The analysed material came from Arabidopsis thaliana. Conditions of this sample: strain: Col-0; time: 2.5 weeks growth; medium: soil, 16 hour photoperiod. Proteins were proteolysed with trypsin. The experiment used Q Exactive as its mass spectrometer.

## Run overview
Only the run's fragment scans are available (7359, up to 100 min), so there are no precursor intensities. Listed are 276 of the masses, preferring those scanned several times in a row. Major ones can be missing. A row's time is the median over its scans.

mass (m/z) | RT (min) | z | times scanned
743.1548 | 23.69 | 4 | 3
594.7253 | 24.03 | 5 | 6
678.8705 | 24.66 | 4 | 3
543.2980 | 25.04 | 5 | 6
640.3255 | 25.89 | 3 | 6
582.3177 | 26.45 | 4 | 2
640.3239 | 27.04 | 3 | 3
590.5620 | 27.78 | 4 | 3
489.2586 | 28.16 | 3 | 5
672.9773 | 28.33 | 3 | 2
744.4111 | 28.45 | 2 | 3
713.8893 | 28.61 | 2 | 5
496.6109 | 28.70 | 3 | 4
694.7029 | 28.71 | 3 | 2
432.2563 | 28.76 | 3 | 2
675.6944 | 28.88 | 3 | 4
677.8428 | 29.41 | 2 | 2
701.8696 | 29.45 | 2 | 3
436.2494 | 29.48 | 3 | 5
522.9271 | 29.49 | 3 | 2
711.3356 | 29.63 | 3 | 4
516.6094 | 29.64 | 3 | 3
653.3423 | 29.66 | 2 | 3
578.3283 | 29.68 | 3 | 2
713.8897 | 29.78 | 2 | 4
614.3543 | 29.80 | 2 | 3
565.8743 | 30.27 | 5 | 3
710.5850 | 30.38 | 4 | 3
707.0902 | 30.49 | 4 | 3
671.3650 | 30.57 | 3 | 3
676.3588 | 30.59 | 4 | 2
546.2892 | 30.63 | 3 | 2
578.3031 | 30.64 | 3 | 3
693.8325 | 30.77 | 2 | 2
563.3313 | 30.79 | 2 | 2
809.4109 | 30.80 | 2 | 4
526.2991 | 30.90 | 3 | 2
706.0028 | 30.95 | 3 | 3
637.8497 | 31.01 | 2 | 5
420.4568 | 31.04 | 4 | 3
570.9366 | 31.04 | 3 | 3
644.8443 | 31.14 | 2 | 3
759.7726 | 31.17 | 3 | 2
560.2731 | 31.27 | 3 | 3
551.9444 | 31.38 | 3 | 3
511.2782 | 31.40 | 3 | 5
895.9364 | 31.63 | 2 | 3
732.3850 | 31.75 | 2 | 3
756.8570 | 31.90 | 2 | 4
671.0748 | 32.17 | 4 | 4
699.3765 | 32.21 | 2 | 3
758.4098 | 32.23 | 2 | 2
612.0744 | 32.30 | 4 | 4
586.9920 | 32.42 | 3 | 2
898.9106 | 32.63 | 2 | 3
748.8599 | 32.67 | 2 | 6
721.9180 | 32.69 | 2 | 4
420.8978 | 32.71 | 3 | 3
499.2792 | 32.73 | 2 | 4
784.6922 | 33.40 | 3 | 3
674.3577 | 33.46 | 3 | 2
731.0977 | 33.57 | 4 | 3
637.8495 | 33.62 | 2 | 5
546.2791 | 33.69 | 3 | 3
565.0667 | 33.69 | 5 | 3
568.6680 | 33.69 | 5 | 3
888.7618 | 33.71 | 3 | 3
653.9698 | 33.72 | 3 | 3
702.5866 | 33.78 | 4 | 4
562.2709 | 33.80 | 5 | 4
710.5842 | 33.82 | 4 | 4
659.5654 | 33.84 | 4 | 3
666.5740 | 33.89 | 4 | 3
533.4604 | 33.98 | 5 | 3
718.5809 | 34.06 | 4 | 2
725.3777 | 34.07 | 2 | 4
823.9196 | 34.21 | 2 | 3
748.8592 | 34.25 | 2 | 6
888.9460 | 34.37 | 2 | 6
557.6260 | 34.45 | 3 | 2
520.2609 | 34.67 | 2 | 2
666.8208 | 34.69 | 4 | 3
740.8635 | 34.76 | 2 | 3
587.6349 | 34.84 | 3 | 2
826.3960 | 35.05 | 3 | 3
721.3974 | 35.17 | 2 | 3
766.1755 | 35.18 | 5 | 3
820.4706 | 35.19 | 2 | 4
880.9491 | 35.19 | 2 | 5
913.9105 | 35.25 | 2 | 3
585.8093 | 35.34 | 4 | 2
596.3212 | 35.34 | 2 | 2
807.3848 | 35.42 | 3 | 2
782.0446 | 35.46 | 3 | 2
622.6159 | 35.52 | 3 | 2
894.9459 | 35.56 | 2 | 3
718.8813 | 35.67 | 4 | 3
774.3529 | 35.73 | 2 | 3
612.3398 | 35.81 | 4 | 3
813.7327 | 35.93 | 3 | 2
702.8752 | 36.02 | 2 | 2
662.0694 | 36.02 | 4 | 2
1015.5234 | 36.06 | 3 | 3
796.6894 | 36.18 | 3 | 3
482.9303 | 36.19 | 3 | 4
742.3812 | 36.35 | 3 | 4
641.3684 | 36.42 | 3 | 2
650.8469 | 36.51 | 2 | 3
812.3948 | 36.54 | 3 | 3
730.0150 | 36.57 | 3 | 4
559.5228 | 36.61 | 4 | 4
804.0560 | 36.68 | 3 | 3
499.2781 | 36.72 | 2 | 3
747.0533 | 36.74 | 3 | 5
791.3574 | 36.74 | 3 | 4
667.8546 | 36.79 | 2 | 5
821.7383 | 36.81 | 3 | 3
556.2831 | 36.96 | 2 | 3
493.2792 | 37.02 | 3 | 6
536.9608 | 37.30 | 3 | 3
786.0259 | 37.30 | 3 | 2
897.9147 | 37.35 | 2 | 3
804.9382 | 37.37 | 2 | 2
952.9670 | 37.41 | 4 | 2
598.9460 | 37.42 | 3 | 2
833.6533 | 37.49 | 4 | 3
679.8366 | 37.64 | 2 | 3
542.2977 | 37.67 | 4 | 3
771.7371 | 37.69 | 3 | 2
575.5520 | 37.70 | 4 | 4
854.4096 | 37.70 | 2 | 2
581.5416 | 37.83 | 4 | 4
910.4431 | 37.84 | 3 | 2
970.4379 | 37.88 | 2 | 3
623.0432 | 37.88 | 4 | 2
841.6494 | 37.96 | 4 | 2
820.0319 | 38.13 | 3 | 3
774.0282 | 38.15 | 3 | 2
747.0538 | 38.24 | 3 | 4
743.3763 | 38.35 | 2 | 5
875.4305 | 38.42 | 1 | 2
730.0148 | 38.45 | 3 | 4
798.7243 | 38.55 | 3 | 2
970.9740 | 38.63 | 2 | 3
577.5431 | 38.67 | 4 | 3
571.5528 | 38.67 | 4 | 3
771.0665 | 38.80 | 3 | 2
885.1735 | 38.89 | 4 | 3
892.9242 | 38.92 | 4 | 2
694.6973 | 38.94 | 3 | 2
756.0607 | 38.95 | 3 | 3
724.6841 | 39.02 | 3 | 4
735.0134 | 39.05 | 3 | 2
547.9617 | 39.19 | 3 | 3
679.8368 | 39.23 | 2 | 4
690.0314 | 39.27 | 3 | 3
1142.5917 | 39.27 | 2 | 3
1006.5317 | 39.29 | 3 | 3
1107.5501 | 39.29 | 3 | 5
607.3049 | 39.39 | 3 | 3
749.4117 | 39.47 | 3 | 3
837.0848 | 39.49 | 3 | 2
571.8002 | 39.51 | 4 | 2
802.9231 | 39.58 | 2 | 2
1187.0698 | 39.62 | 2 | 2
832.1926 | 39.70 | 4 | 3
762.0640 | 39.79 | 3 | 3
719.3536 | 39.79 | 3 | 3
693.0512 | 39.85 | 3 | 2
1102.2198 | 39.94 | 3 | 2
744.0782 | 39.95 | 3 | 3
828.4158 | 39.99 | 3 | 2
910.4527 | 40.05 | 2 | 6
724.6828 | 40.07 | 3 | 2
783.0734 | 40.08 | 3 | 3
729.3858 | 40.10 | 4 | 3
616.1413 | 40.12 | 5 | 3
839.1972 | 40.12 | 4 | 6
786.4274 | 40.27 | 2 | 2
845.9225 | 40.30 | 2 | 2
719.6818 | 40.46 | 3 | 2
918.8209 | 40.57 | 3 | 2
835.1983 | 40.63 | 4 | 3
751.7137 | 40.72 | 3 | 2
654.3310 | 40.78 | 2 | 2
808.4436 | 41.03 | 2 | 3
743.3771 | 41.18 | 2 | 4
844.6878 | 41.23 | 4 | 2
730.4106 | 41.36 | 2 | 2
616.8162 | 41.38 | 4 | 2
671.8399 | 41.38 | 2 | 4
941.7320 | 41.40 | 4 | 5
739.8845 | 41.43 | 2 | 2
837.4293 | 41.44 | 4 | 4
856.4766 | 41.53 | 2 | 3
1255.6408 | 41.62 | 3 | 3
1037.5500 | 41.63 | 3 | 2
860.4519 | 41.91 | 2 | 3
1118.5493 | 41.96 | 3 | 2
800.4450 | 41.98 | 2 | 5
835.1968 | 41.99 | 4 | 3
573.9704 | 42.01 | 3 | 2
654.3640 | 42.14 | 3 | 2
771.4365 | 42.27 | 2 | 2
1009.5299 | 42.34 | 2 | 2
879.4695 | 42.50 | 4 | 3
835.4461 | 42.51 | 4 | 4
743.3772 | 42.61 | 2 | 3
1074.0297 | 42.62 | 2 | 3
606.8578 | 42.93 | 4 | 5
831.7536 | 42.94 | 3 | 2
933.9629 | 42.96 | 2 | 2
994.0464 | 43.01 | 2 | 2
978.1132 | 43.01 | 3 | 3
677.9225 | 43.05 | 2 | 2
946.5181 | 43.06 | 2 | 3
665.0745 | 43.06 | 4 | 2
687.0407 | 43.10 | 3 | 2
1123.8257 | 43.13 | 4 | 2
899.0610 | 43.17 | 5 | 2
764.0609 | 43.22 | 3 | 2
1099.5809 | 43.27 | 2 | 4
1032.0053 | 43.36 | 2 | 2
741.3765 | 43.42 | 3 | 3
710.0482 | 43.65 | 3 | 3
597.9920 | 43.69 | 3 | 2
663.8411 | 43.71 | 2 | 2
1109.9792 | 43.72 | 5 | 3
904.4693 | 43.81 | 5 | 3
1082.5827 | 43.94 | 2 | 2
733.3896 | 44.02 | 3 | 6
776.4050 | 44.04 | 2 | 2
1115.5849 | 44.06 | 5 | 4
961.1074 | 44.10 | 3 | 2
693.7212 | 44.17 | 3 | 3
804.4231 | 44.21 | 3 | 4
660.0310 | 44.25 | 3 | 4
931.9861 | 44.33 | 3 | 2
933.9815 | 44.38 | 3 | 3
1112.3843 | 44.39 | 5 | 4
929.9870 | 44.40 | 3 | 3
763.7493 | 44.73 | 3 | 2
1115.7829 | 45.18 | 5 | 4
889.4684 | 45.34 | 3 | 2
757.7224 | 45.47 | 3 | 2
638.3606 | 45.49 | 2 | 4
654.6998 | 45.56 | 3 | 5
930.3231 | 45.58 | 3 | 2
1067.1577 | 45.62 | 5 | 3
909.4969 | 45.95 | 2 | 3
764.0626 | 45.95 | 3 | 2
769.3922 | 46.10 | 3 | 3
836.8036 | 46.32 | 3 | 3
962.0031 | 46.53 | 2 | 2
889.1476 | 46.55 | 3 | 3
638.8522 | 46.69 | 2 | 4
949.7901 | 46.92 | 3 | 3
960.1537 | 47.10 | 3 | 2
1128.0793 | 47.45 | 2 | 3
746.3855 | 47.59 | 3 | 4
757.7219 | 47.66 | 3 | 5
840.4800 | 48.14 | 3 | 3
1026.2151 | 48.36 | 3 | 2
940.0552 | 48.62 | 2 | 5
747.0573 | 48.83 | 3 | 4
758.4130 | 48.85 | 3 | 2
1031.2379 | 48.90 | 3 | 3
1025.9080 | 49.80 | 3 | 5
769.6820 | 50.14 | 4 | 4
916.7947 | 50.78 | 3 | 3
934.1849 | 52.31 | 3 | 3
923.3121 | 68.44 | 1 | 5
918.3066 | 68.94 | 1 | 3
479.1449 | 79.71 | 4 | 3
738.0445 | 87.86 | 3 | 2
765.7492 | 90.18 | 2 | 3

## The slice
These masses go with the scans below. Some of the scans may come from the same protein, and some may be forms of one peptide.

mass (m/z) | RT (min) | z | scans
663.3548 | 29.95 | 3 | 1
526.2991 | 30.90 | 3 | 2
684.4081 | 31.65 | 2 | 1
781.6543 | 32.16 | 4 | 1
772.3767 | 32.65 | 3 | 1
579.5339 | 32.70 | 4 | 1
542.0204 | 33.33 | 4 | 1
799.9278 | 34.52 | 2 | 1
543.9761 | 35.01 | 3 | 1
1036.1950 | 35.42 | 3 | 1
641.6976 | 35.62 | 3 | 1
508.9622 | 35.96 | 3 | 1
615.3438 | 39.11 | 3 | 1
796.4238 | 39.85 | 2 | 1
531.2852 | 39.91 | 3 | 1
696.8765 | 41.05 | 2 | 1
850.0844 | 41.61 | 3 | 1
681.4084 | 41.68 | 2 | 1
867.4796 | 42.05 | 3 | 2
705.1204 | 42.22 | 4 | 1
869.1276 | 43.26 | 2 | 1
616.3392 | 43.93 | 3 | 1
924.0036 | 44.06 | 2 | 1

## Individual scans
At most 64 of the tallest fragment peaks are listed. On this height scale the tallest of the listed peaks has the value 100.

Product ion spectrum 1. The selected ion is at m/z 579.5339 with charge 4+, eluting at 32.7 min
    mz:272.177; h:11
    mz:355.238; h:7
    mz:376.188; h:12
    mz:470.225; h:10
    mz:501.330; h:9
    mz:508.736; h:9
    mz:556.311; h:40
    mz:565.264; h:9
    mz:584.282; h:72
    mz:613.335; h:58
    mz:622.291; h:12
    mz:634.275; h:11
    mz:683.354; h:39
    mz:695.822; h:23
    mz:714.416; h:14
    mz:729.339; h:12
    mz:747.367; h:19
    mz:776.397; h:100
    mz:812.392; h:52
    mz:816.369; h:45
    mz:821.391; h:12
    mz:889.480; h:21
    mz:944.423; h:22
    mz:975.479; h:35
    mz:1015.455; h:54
Candidate: RDPTNVELFDIAQSNSEHSR
How sure: 90%
Source protein: Probable phosphoribosylformylglycinamidine synthase, chloroplastic/mitochondrial (At1g74260, Q9M8D3)
Assigned peaks:
376.188 internal LFD
584.282 b5
622.291 y11++
683.354 b6
695.822 y12++
729.339 y6
812.392 b7
816.369 y7
944.423 y8
1015.455 y9

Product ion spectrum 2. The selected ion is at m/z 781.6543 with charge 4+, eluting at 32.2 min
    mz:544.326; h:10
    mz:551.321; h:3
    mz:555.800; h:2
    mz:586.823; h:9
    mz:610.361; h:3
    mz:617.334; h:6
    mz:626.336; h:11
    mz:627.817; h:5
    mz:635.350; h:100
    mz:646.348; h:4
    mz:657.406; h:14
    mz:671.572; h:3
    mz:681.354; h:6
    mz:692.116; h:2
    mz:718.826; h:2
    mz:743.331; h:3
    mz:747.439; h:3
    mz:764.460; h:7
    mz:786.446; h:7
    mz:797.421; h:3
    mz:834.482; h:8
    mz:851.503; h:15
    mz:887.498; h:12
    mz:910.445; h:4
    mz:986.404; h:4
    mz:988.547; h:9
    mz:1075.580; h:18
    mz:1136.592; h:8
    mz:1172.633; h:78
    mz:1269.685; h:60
Candidate: QLKPTPVSPDGSTAVDSSSPPSTTELQIQR
How sure: 90%
Source protein: AT3g61870/F21F14_40 (F21F14.40, Q9M277)
Assigned peaks:
544.326 y4
551.321 b5-NH3
586.823 y10++
626.336 y11-H2O++
635.350 y11++
657.406 y5
681.354 b14-H2O++
747.439 b7-NH3
786.446 y6
797.421 b16++
834.482 b8-NH3
851.503 b8
887.498 y7
988.547 y8
1075.580 y9
1172.633 y10
1269.685 y11

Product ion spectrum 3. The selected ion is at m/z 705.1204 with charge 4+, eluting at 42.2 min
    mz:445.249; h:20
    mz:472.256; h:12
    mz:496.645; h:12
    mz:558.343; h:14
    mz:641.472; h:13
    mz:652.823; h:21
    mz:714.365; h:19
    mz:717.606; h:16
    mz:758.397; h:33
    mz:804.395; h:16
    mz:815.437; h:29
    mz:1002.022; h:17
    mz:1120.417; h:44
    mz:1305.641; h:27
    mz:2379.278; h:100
Candidate: AEALSLELQAAQAHVDNLQQELAQAR
How sure: 60%
Source protein: Guanylate-binding family protein (GBPL3, F4KG14), if the peptide is right
Assigned peaks:
445.249 y4
472.256 y8++
558.343 y5
714.365 b7
758.397 b15-NH3++
815.437 y7
1002.022 b19++

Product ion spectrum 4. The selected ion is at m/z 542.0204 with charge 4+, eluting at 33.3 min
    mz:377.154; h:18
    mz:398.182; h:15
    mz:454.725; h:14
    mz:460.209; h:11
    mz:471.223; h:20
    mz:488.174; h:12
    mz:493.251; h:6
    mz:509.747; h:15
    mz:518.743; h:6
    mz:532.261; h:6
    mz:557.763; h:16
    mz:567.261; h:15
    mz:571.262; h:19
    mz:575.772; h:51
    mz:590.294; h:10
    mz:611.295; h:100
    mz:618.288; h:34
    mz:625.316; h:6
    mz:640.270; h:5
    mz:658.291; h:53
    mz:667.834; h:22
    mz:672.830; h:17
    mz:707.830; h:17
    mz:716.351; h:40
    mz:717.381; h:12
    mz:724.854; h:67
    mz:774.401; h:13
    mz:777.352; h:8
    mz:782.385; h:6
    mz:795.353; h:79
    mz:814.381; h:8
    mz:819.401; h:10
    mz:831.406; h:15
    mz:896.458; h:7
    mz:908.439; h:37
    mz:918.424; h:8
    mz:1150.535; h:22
Candidate: IQNDFVNLANQLHSSHGDR
How sure: 99%
Source protein: Starch synthase 3, chloroplastic/amyloplastic (SS3, F4IAG2)
Assigned peaks:
398.182 y7++
454.725 y8++
471.223 b4
493.251 internal NQLH
509.747 y9-H2O++
518.743 y9++
567.261 y10-NH3++
571.262 y5
575.772 y10++
590.294 a5
611.295 y11++
618.288 b5
640.270 y6-H2O
658.291 y6
667.834 y12++
716.351 y13-NH3++
724.854 y13++
774.401 y14++
777.352 y7-H2O
795.353 y7
814.381 b7-NH3
831.406 b7
908.439 y8
1150.535 y10

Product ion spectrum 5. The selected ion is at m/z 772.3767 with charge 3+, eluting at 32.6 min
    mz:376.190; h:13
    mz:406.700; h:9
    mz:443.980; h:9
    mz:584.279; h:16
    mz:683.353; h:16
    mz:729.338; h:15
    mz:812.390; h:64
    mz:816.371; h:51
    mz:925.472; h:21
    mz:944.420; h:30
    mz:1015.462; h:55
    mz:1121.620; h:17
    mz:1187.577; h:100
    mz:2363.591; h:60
Same neutral mass as scan 1, at another charge and at about the same time. Shared peaks include scan 1's b5, b6, b7, y6, y7, y8 and y9.
Candidate: RDPTNVELFDIAQSNSEHSR
How sure: 90%
Source protein: Probable phosphoribosylformylglycinamidine synthase, chloroplastic/mitochondrial (At1g74260, Q9M8D3)
Assigned peaks:
376.190 internal LFD
406.700 b7++
584.279 b5
683.353 b6
729.338 y6
812.390 b7
816.371 y7
925.472 b8
944.420 y8
1015.462 y9
1187.577 b10

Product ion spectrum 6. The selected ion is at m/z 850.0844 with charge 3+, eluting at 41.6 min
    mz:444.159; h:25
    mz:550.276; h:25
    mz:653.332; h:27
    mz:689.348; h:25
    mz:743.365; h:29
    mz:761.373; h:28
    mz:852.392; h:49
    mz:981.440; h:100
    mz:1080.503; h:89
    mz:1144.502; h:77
Candidate: VSSTETGVIFGNIVYETSNVM[+15.9949]ER
How sure: 60%
Source protein: Coatomer subunit beta-1 (At4g31480, Q9SV21) (or a close relative), if the peptide is right
Assigned peaks:
550.276 y4
743.365 b8-H2O
761.373 b8
852.392 y7
981.440 y8
1080.503 y9-CH4SO
1144.502 y9

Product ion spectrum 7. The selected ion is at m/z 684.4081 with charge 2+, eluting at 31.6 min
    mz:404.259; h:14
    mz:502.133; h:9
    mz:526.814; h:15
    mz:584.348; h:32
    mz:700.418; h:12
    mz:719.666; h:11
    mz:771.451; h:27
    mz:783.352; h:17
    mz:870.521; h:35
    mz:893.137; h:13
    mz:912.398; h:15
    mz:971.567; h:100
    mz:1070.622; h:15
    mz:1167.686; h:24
Candidate: VTPVTVANGQIIR
How sure: 99%
Source protein: Nuclear pore complex protein GP210 (GB210, F4KHD8)
Assigned peaks:
526.814 y10-H2O++
584.348 y11++
700.418 y6
771.451 y7
870.521 y8
971.567 y9
1070.622 y10
1167.686 y11

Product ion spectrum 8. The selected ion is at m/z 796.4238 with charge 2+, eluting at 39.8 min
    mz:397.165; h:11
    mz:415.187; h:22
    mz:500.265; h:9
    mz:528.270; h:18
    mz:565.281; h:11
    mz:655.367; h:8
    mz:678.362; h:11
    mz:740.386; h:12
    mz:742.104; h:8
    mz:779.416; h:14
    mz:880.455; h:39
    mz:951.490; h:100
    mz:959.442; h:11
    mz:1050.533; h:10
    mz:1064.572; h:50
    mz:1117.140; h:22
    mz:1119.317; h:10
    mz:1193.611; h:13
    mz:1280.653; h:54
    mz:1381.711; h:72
Candidate: LPTSEIATTINEFR
How sure: 99%
Source protein: K(+) efflux antiporter 2, chloroplastic (KEA2, O65272)
Assigned peaks:
415.187 internal PTSE
528.270 b5
565.281 y4
678.362 y5
779.416 y6
880.455 y7
951.490 y8
1064.572 y9
1193.611 y10
1280.653 y11
1381.711 y12

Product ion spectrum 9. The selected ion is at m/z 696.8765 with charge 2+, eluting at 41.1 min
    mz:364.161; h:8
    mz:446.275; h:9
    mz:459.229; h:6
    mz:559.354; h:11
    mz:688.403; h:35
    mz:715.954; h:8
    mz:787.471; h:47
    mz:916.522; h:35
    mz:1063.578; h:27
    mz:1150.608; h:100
Candidate: LESFEVELASLR
How sure: 99%
Source protein: Guanylate-binding family protein (GBPL3, F4KG14)
Assigned peaks:
446.275 y4
459.229 b4-H2O
559.354 y5
688.403 y6
787.471 y7
916.522 y8
1063.578 y9
1150.608 y10

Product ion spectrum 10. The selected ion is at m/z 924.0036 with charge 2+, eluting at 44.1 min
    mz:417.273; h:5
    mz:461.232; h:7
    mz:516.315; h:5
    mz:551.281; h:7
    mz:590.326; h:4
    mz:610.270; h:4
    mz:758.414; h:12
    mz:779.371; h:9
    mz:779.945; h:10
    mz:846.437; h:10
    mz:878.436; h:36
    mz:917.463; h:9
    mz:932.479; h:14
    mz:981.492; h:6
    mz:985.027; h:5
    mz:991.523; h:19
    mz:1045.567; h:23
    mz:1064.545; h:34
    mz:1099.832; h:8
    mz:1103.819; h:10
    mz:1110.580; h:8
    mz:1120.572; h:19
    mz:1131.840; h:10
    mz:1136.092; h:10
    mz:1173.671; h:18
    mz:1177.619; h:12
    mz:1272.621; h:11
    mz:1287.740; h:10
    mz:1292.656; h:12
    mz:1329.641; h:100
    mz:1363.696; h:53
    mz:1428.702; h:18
Candidate: IASLVADIFANTAVAENK
How sure: 90%
Source protein: Protein PLASTID TRANSCRIPTIONALLY ACTIVE 16, chloroplastic (PTAC16, Q9STF2)
Assigned peaks:
461.232 y4
846.437 y8
917.463 y9
1064.545 y10
1177.619 y11
1292.656 y12
1363.696 y13

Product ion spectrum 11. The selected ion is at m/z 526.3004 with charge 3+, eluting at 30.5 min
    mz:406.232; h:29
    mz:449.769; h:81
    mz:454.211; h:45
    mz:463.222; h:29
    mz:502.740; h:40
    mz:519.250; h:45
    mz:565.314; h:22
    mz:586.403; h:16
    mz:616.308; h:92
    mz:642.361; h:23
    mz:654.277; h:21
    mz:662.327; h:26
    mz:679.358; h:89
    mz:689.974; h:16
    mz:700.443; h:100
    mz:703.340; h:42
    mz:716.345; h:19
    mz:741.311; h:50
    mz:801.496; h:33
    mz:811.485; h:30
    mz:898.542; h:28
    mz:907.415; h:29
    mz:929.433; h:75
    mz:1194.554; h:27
Candidate: GVAHSLNPTNNLVLK
How sure: 90%
Source protein: Dolichyl-diphosphooligosaccharide--protein glycosyltransferase 48 kDa subunit (OST48, Q944K2)
Assigned peaks:
449.769 y8++
565.314 b6
586.403 y5
662.327 b7-NH3
679.358 b7
700.443 y6
801.496 y7
898.542 y8

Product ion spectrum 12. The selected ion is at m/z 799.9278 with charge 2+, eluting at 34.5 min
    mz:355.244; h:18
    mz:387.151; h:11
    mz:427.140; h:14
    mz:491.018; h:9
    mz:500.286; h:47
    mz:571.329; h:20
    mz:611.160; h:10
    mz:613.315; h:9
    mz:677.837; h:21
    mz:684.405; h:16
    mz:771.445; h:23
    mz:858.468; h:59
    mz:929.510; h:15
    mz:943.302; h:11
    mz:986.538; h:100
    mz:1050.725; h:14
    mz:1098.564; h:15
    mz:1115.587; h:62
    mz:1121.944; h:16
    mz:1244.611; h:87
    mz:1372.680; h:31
Candidate: LLQEEGASSLAPDLR
How sure: 99%
Source protein: Protein ACCUMULATION AND REPLICATION OF CHLOROPLASTS 6, chloroplastic (ARC6, Q9FIG9)
Assigned peaks:
387.151 internal QEE
500.286 y4
571.329 y5
613.315 b5
677.837 y13-H2O++
684.405 y6
771.445 y7
858.468 y8
929.510 y9
986.538 y10
1098.564 y11-NH3
1115.587 y11
1244.611 y12
1372.680 y13

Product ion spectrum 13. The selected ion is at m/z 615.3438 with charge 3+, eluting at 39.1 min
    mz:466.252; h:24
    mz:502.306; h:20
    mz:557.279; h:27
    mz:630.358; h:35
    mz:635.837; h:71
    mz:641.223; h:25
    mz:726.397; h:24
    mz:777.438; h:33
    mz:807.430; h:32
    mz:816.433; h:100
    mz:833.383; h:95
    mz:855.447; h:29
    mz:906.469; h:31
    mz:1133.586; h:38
Candidate: IVFTIHNLEFGANAIGK
How sure: 90%
Source protein: Starch synthase 3, chloroplastic/amyloplastic (SS3, F4IAG2)
Assigned peaks:
502.306 y5
630.358 y7
635.837 y12++
777.438 y8
807.430 y15-H2O++
816.433 y15++
906.469 y9
1133.586 y11

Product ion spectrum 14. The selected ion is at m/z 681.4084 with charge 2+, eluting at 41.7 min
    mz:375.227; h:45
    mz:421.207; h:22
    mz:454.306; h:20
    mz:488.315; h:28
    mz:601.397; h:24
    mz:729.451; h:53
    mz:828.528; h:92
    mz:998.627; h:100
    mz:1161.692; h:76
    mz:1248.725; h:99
Candidate: ISYGLVQILVEK
How sure: 99%
Source protein: Glycine--tRNA ligase, chloroplastic/mitochondrial 2 (EDD1, Q8L785)
Assigned peaks:
375.227 y3
421.207 b4
454.306 internal LVQI
488.315 y4
601.397 y5
729.451 y6
828.528 y7
998.627 y9
1161.692 y10
1248.725 y11

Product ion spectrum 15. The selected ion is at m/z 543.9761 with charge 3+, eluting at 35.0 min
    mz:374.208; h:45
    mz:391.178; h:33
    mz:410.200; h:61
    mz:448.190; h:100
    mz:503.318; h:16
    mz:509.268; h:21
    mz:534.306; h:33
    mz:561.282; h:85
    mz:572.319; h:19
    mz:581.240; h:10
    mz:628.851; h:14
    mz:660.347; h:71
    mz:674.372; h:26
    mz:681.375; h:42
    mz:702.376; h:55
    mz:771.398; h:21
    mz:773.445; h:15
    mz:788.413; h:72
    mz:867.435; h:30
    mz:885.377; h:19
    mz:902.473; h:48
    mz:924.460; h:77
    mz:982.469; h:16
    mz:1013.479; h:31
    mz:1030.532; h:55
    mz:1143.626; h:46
Candidate: IIM[+15.9949]LLQEVDHFKK
How sure: 99%
Source protein: Glycine--tRNA ligase, chloroplastic/mitochondrial 2 (EDD1, Q8L785)
Assigned peaks:
374.208 b3
572.319 y9++
628.851 y10++
674.372 y5
702.376 y11++
773.445 y6
902.473 y7
1030.532 y8
1143.626 y9

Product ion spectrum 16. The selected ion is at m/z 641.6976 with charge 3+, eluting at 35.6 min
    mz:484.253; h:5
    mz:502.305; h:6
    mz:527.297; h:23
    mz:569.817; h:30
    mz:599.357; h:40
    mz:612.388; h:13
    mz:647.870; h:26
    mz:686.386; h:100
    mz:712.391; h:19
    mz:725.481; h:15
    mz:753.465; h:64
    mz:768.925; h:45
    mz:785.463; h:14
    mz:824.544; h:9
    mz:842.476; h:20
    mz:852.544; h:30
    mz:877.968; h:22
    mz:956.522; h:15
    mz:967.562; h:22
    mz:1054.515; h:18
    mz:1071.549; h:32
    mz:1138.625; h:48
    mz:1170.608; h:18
Candidate: RLEQLLVDNGVSPEVVR
How sure: 99%
Source protein: Glycine--tRNA ligase, chloroplastic/mitochondrial 2 (EDD1, Q8L785)
Assigned peaks:
502.305 y4
527.297 b4
569.817 b10++
599.357 y5
686.386 y6
753.465 b6
785.463 y7
824.544 a7
842.476 y8
852.544 b7
956.522 y9
967.562 b8
1054.515 y10-NH3
1071.549 y10
1138.625 b10
1170.608 y11

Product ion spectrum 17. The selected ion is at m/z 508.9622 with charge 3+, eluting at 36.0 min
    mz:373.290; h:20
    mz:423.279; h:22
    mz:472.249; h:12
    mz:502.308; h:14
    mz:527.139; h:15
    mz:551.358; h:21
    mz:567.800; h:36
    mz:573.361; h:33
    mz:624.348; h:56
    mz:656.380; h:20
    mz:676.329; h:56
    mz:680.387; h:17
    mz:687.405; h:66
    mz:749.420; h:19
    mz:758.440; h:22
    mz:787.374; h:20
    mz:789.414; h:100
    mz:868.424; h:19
Candidate: VPLIQESANAELLK
How sure: 90%
Source protein: Probable phosphoribosylformylglycinamidine synthase, chloroplastic/mitochondrial (At1g74260, Q9M8D3)
Assigned peaks:
551.358 b5
573.361 y5
687.405 y6
749.420 b7-H2O
758.440 y7

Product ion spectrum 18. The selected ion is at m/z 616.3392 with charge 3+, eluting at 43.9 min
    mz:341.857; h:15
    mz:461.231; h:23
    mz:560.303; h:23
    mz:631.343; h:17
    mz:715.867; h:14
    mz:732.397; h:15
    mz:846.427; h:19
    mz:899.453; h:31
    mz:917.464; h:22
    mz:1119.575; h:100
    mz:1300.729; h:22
Same neutral mass as scan 10, at another charge and at about the same time. The peaks in common include that scan's y4, y8 and y9.
Candidate: IASLVADIFANTAVAENK
How sure: 90%
Source protein: Protein PLASTID TRANSCRIPTIONALLY ACTIVE 16, chloroplastic (PTAC16, Q9STF2)
Assigned peaks:
461.231 y4
560.303 y5
631.343 y6
732.397 y7
846.427 y8
899.453 y9-H2O
917.464 y9

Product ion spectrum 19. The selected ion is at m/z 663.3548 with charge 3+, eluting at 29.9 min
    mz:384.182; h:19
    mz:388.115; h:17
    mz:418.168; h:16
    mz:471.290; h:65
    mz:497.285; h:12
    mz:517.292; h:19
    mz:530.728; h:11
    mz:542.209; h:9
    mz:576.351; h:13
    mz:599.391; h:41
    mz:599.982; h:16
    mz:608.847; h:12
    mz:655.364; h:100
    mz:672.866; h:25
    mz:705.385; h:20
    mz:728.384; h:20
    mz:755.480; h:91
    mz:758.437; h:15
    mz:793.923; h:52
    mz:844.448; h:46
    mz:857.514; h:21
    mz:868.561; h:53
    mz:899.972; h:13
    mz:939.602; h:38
Candidate: ATQTIEEM[+15.9949]EALGVKPNIK
How sure: 90%
Source protein: Pentatricopeptide repeat-containing protein At5g04810, chloroplastic (PPR4, Q0WMY5)
Assigned peaks:
384.182 b4-H2O
471.290 y4
599.391 y5
672.866 y12++
728.384 y13-H2O++
755.480 y7
793.923 y14++
844.448 y15++
868.561 y8
899.972 y16-NH3++
939.602 y9

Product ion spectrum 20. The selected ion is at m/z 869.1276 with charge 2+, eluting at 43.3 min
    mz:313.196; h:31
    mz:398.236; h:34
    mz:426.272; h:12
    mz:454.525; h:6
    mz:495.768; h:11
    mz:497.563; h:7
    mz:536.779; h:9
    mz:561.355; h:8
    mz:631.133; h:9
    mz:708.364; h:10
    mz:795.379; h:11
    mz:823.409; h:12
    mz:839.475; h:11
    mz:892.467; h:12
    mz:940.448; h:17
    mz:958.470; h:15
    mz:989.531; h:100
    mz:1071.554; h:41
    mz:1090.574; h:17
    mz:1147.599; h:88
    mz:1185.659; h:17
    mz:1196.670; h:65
Candidate: none found
Seems to contain ions of: TQHLDLSYLLSSVGTPSLSSTEIR (3+), giving b6 708.364, y9 989.531, b9 1071.554, y10 1090.574, y11 1147.599

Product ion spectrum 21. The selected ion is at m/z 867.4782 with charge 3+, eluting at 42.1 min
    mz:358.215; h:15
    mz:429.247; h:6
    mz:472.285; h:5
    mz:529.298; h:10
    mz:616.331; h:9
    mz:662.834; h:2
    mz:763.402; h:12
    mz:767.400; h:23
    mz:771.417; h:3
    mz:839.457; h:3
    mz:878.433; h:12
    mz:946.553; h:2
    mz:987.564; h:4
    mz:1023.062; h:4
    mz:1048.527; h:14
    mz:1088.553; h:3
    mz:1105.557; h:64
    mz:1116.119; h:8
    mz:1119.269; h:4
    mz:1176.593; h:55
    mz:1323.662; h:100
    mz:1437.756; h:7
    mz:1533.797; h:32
Candidate: unknown

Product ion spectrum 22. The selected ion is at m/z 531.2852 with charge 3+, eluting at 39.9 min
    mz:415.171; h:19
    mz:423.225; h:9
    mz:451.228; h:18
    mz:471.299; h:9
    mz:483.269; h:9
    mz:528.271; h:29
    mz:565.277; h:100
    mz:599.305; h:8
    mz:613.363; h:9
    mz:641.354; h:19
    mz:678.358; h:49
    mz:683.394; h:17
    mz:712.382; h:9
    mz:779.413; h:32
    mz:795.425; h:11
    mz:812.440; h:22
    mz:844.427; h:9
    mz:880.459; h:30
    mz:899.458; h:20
Same neutral mass as scan 8, in a different charge state and at about the same time. Recurring here: that scan's b5, y4, y5, y6 and y7.
Candidate: LPTSEIATTINEFR
How sure: 99%
Source protein: K(+) efflux antiporter 2, chloroplastic (KEA2, O65272)
Assigned peaks:
451.228 y3
528.271 b5
565.277 y4
599.305 internal PTSEIA
613.363 a6
641.354 b6
678.358 y5
712.382 b7
779.413 y6
795.425 b8-H2O
880.459 y7

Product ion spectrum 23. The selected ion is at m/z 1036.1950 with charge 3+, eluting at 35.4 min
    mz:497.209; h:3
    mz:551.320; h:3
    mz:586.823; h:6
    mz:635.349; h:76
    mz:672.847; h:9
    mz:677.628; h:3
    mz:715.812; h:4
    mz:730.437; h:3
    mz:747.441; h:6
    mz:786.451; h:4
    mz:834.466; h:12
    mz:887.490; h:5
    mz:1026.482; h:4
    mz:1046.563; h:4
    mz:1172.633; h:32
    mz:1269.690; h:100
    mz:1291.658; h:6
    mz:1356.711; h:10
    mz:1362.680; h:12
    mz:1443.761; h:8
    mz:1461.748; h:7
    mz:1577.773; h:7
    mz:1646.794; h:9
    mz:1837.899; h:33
Against scan 2, this peptide measures about 17.02 Da lighter. Shared peaks include that scan's y6, y7, y10, y10++, y11 and y11++. Shifted by that mass: scan 2's b8 to 834.466.
Candidate: [-17.0265]-QLKPTPVSPDGSTAVDSSSPPSTTELQIQR
How sure: 90%
Source protein: AT3g61870/F21F14_40 (F21F14.40, Q9M277)
Assigned peaks:
551.320 b5
586.823 y10++
635.349 y11++
672.847 b14-H2O++
747.441 b7
786.451 y6
834.466 b8
887.490 y7
1046.563 b10
1172.633 y10
1269.690 y11
1291.658 b13
1356.711 y12
1362.680 b14
1443.761 y13
1461.748 b15
1646.794 b17-NH3
1837.899 b19

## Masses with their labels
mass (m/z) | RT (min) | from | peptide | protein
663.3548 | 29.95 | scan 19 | ATQTIEEM[+15.9949]EALGVKPNIK | PPR4
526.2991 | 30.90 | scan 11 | GVAHSLNPTNNLVLK | OST48
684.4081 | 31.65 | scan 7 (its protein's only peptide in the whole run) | VTPVTVANGQIIR | GB210 (rests on one peptide)
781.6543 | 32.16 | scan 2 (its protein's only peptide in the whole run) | QLKPTPVSPDGSTAVDSSSPPSTTELQIQR | F21F14.40 (rests on one peptide)
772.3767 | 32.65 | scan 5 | RDPTNVELFDIAQSNSEHSR | At1g74260
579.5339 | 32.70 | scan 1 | RDPTNVELFDIAQSNSEHSR | At1g74260
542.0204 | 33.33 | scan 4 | IQNDFVNLANQLHSSHGDR | SS3
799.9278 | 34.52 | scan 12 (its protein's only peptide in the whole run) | LLQEEGASSLAPDLR | ARC6 (rests on one peptide)
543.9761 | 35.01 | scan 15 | IIM[+15.9949]LLQEVDHFKK | EDD1
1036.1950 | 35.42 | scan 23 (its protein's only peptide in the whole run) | [-17.0265]-QLKPTPVSPDGSTAVDSSSPPSTTELQIQR | F21F14.40 (rests on one peptide)
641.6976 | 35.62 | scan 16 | RLEQLLVDNGVSPEVVR | EDD1
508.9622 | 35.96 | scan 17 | VPLIQESANAELLK | At1g74260
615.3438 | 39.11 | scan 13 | IVFTIHNLEFGANAIGK | SS3
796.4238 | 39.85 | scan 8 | LPTSEIATTINEFR | KEA2
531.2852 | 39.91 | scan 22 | LPTSEIATTINEFR | KEA2
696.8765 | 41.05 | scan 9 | LESFEVELASLR | GBPL3
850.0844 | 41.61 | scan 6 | VSSTETGVIFGNIVYETSNVM[+15.9949]ER (uncertain) | At4g31480 (or a close relative), if the peptide is right
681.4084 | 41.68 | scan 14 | ISYGLVQILVEK | EDD1
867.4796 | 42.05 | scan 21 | unknown | -
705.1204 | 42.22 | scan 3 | AEALSLELQAAQAHVDNLQQELAQAR (uncertain) | GBPL3, if the peptide is right
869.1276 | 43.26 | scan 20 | unknown | -
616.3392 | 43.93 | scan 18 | IASLVADIFANTAVAENK | PTAC16
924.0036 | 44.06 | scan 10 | IASLVADIFANTAVAENK | PTAC16

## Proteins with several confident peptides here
- Scans 1, 5 and 17: 2 peptides of Probable phosphoribosylformylglycinamidine synthase, chloroplastic/mitochondrial (At1g74260, Q9M8D3). These scans cover residues 93-106 and 297-316 of its 1407 residues.
- Scans 4 and 13: 2 peptides of Starch synthase 3, chloroplastic/amyloplastic (SS3, F4IAG2). These scans cover residues 747-763 and 889-907 of its 1042 residues.
- Scans 14, 15 and 16: 3 peptides of Glycine--tRNA ligase, chloroplastic/mitochondrial 2 (EDD1, Q8L785). These scans cover residues 234-246, 863-874 and 910-926 of its 1067 residues.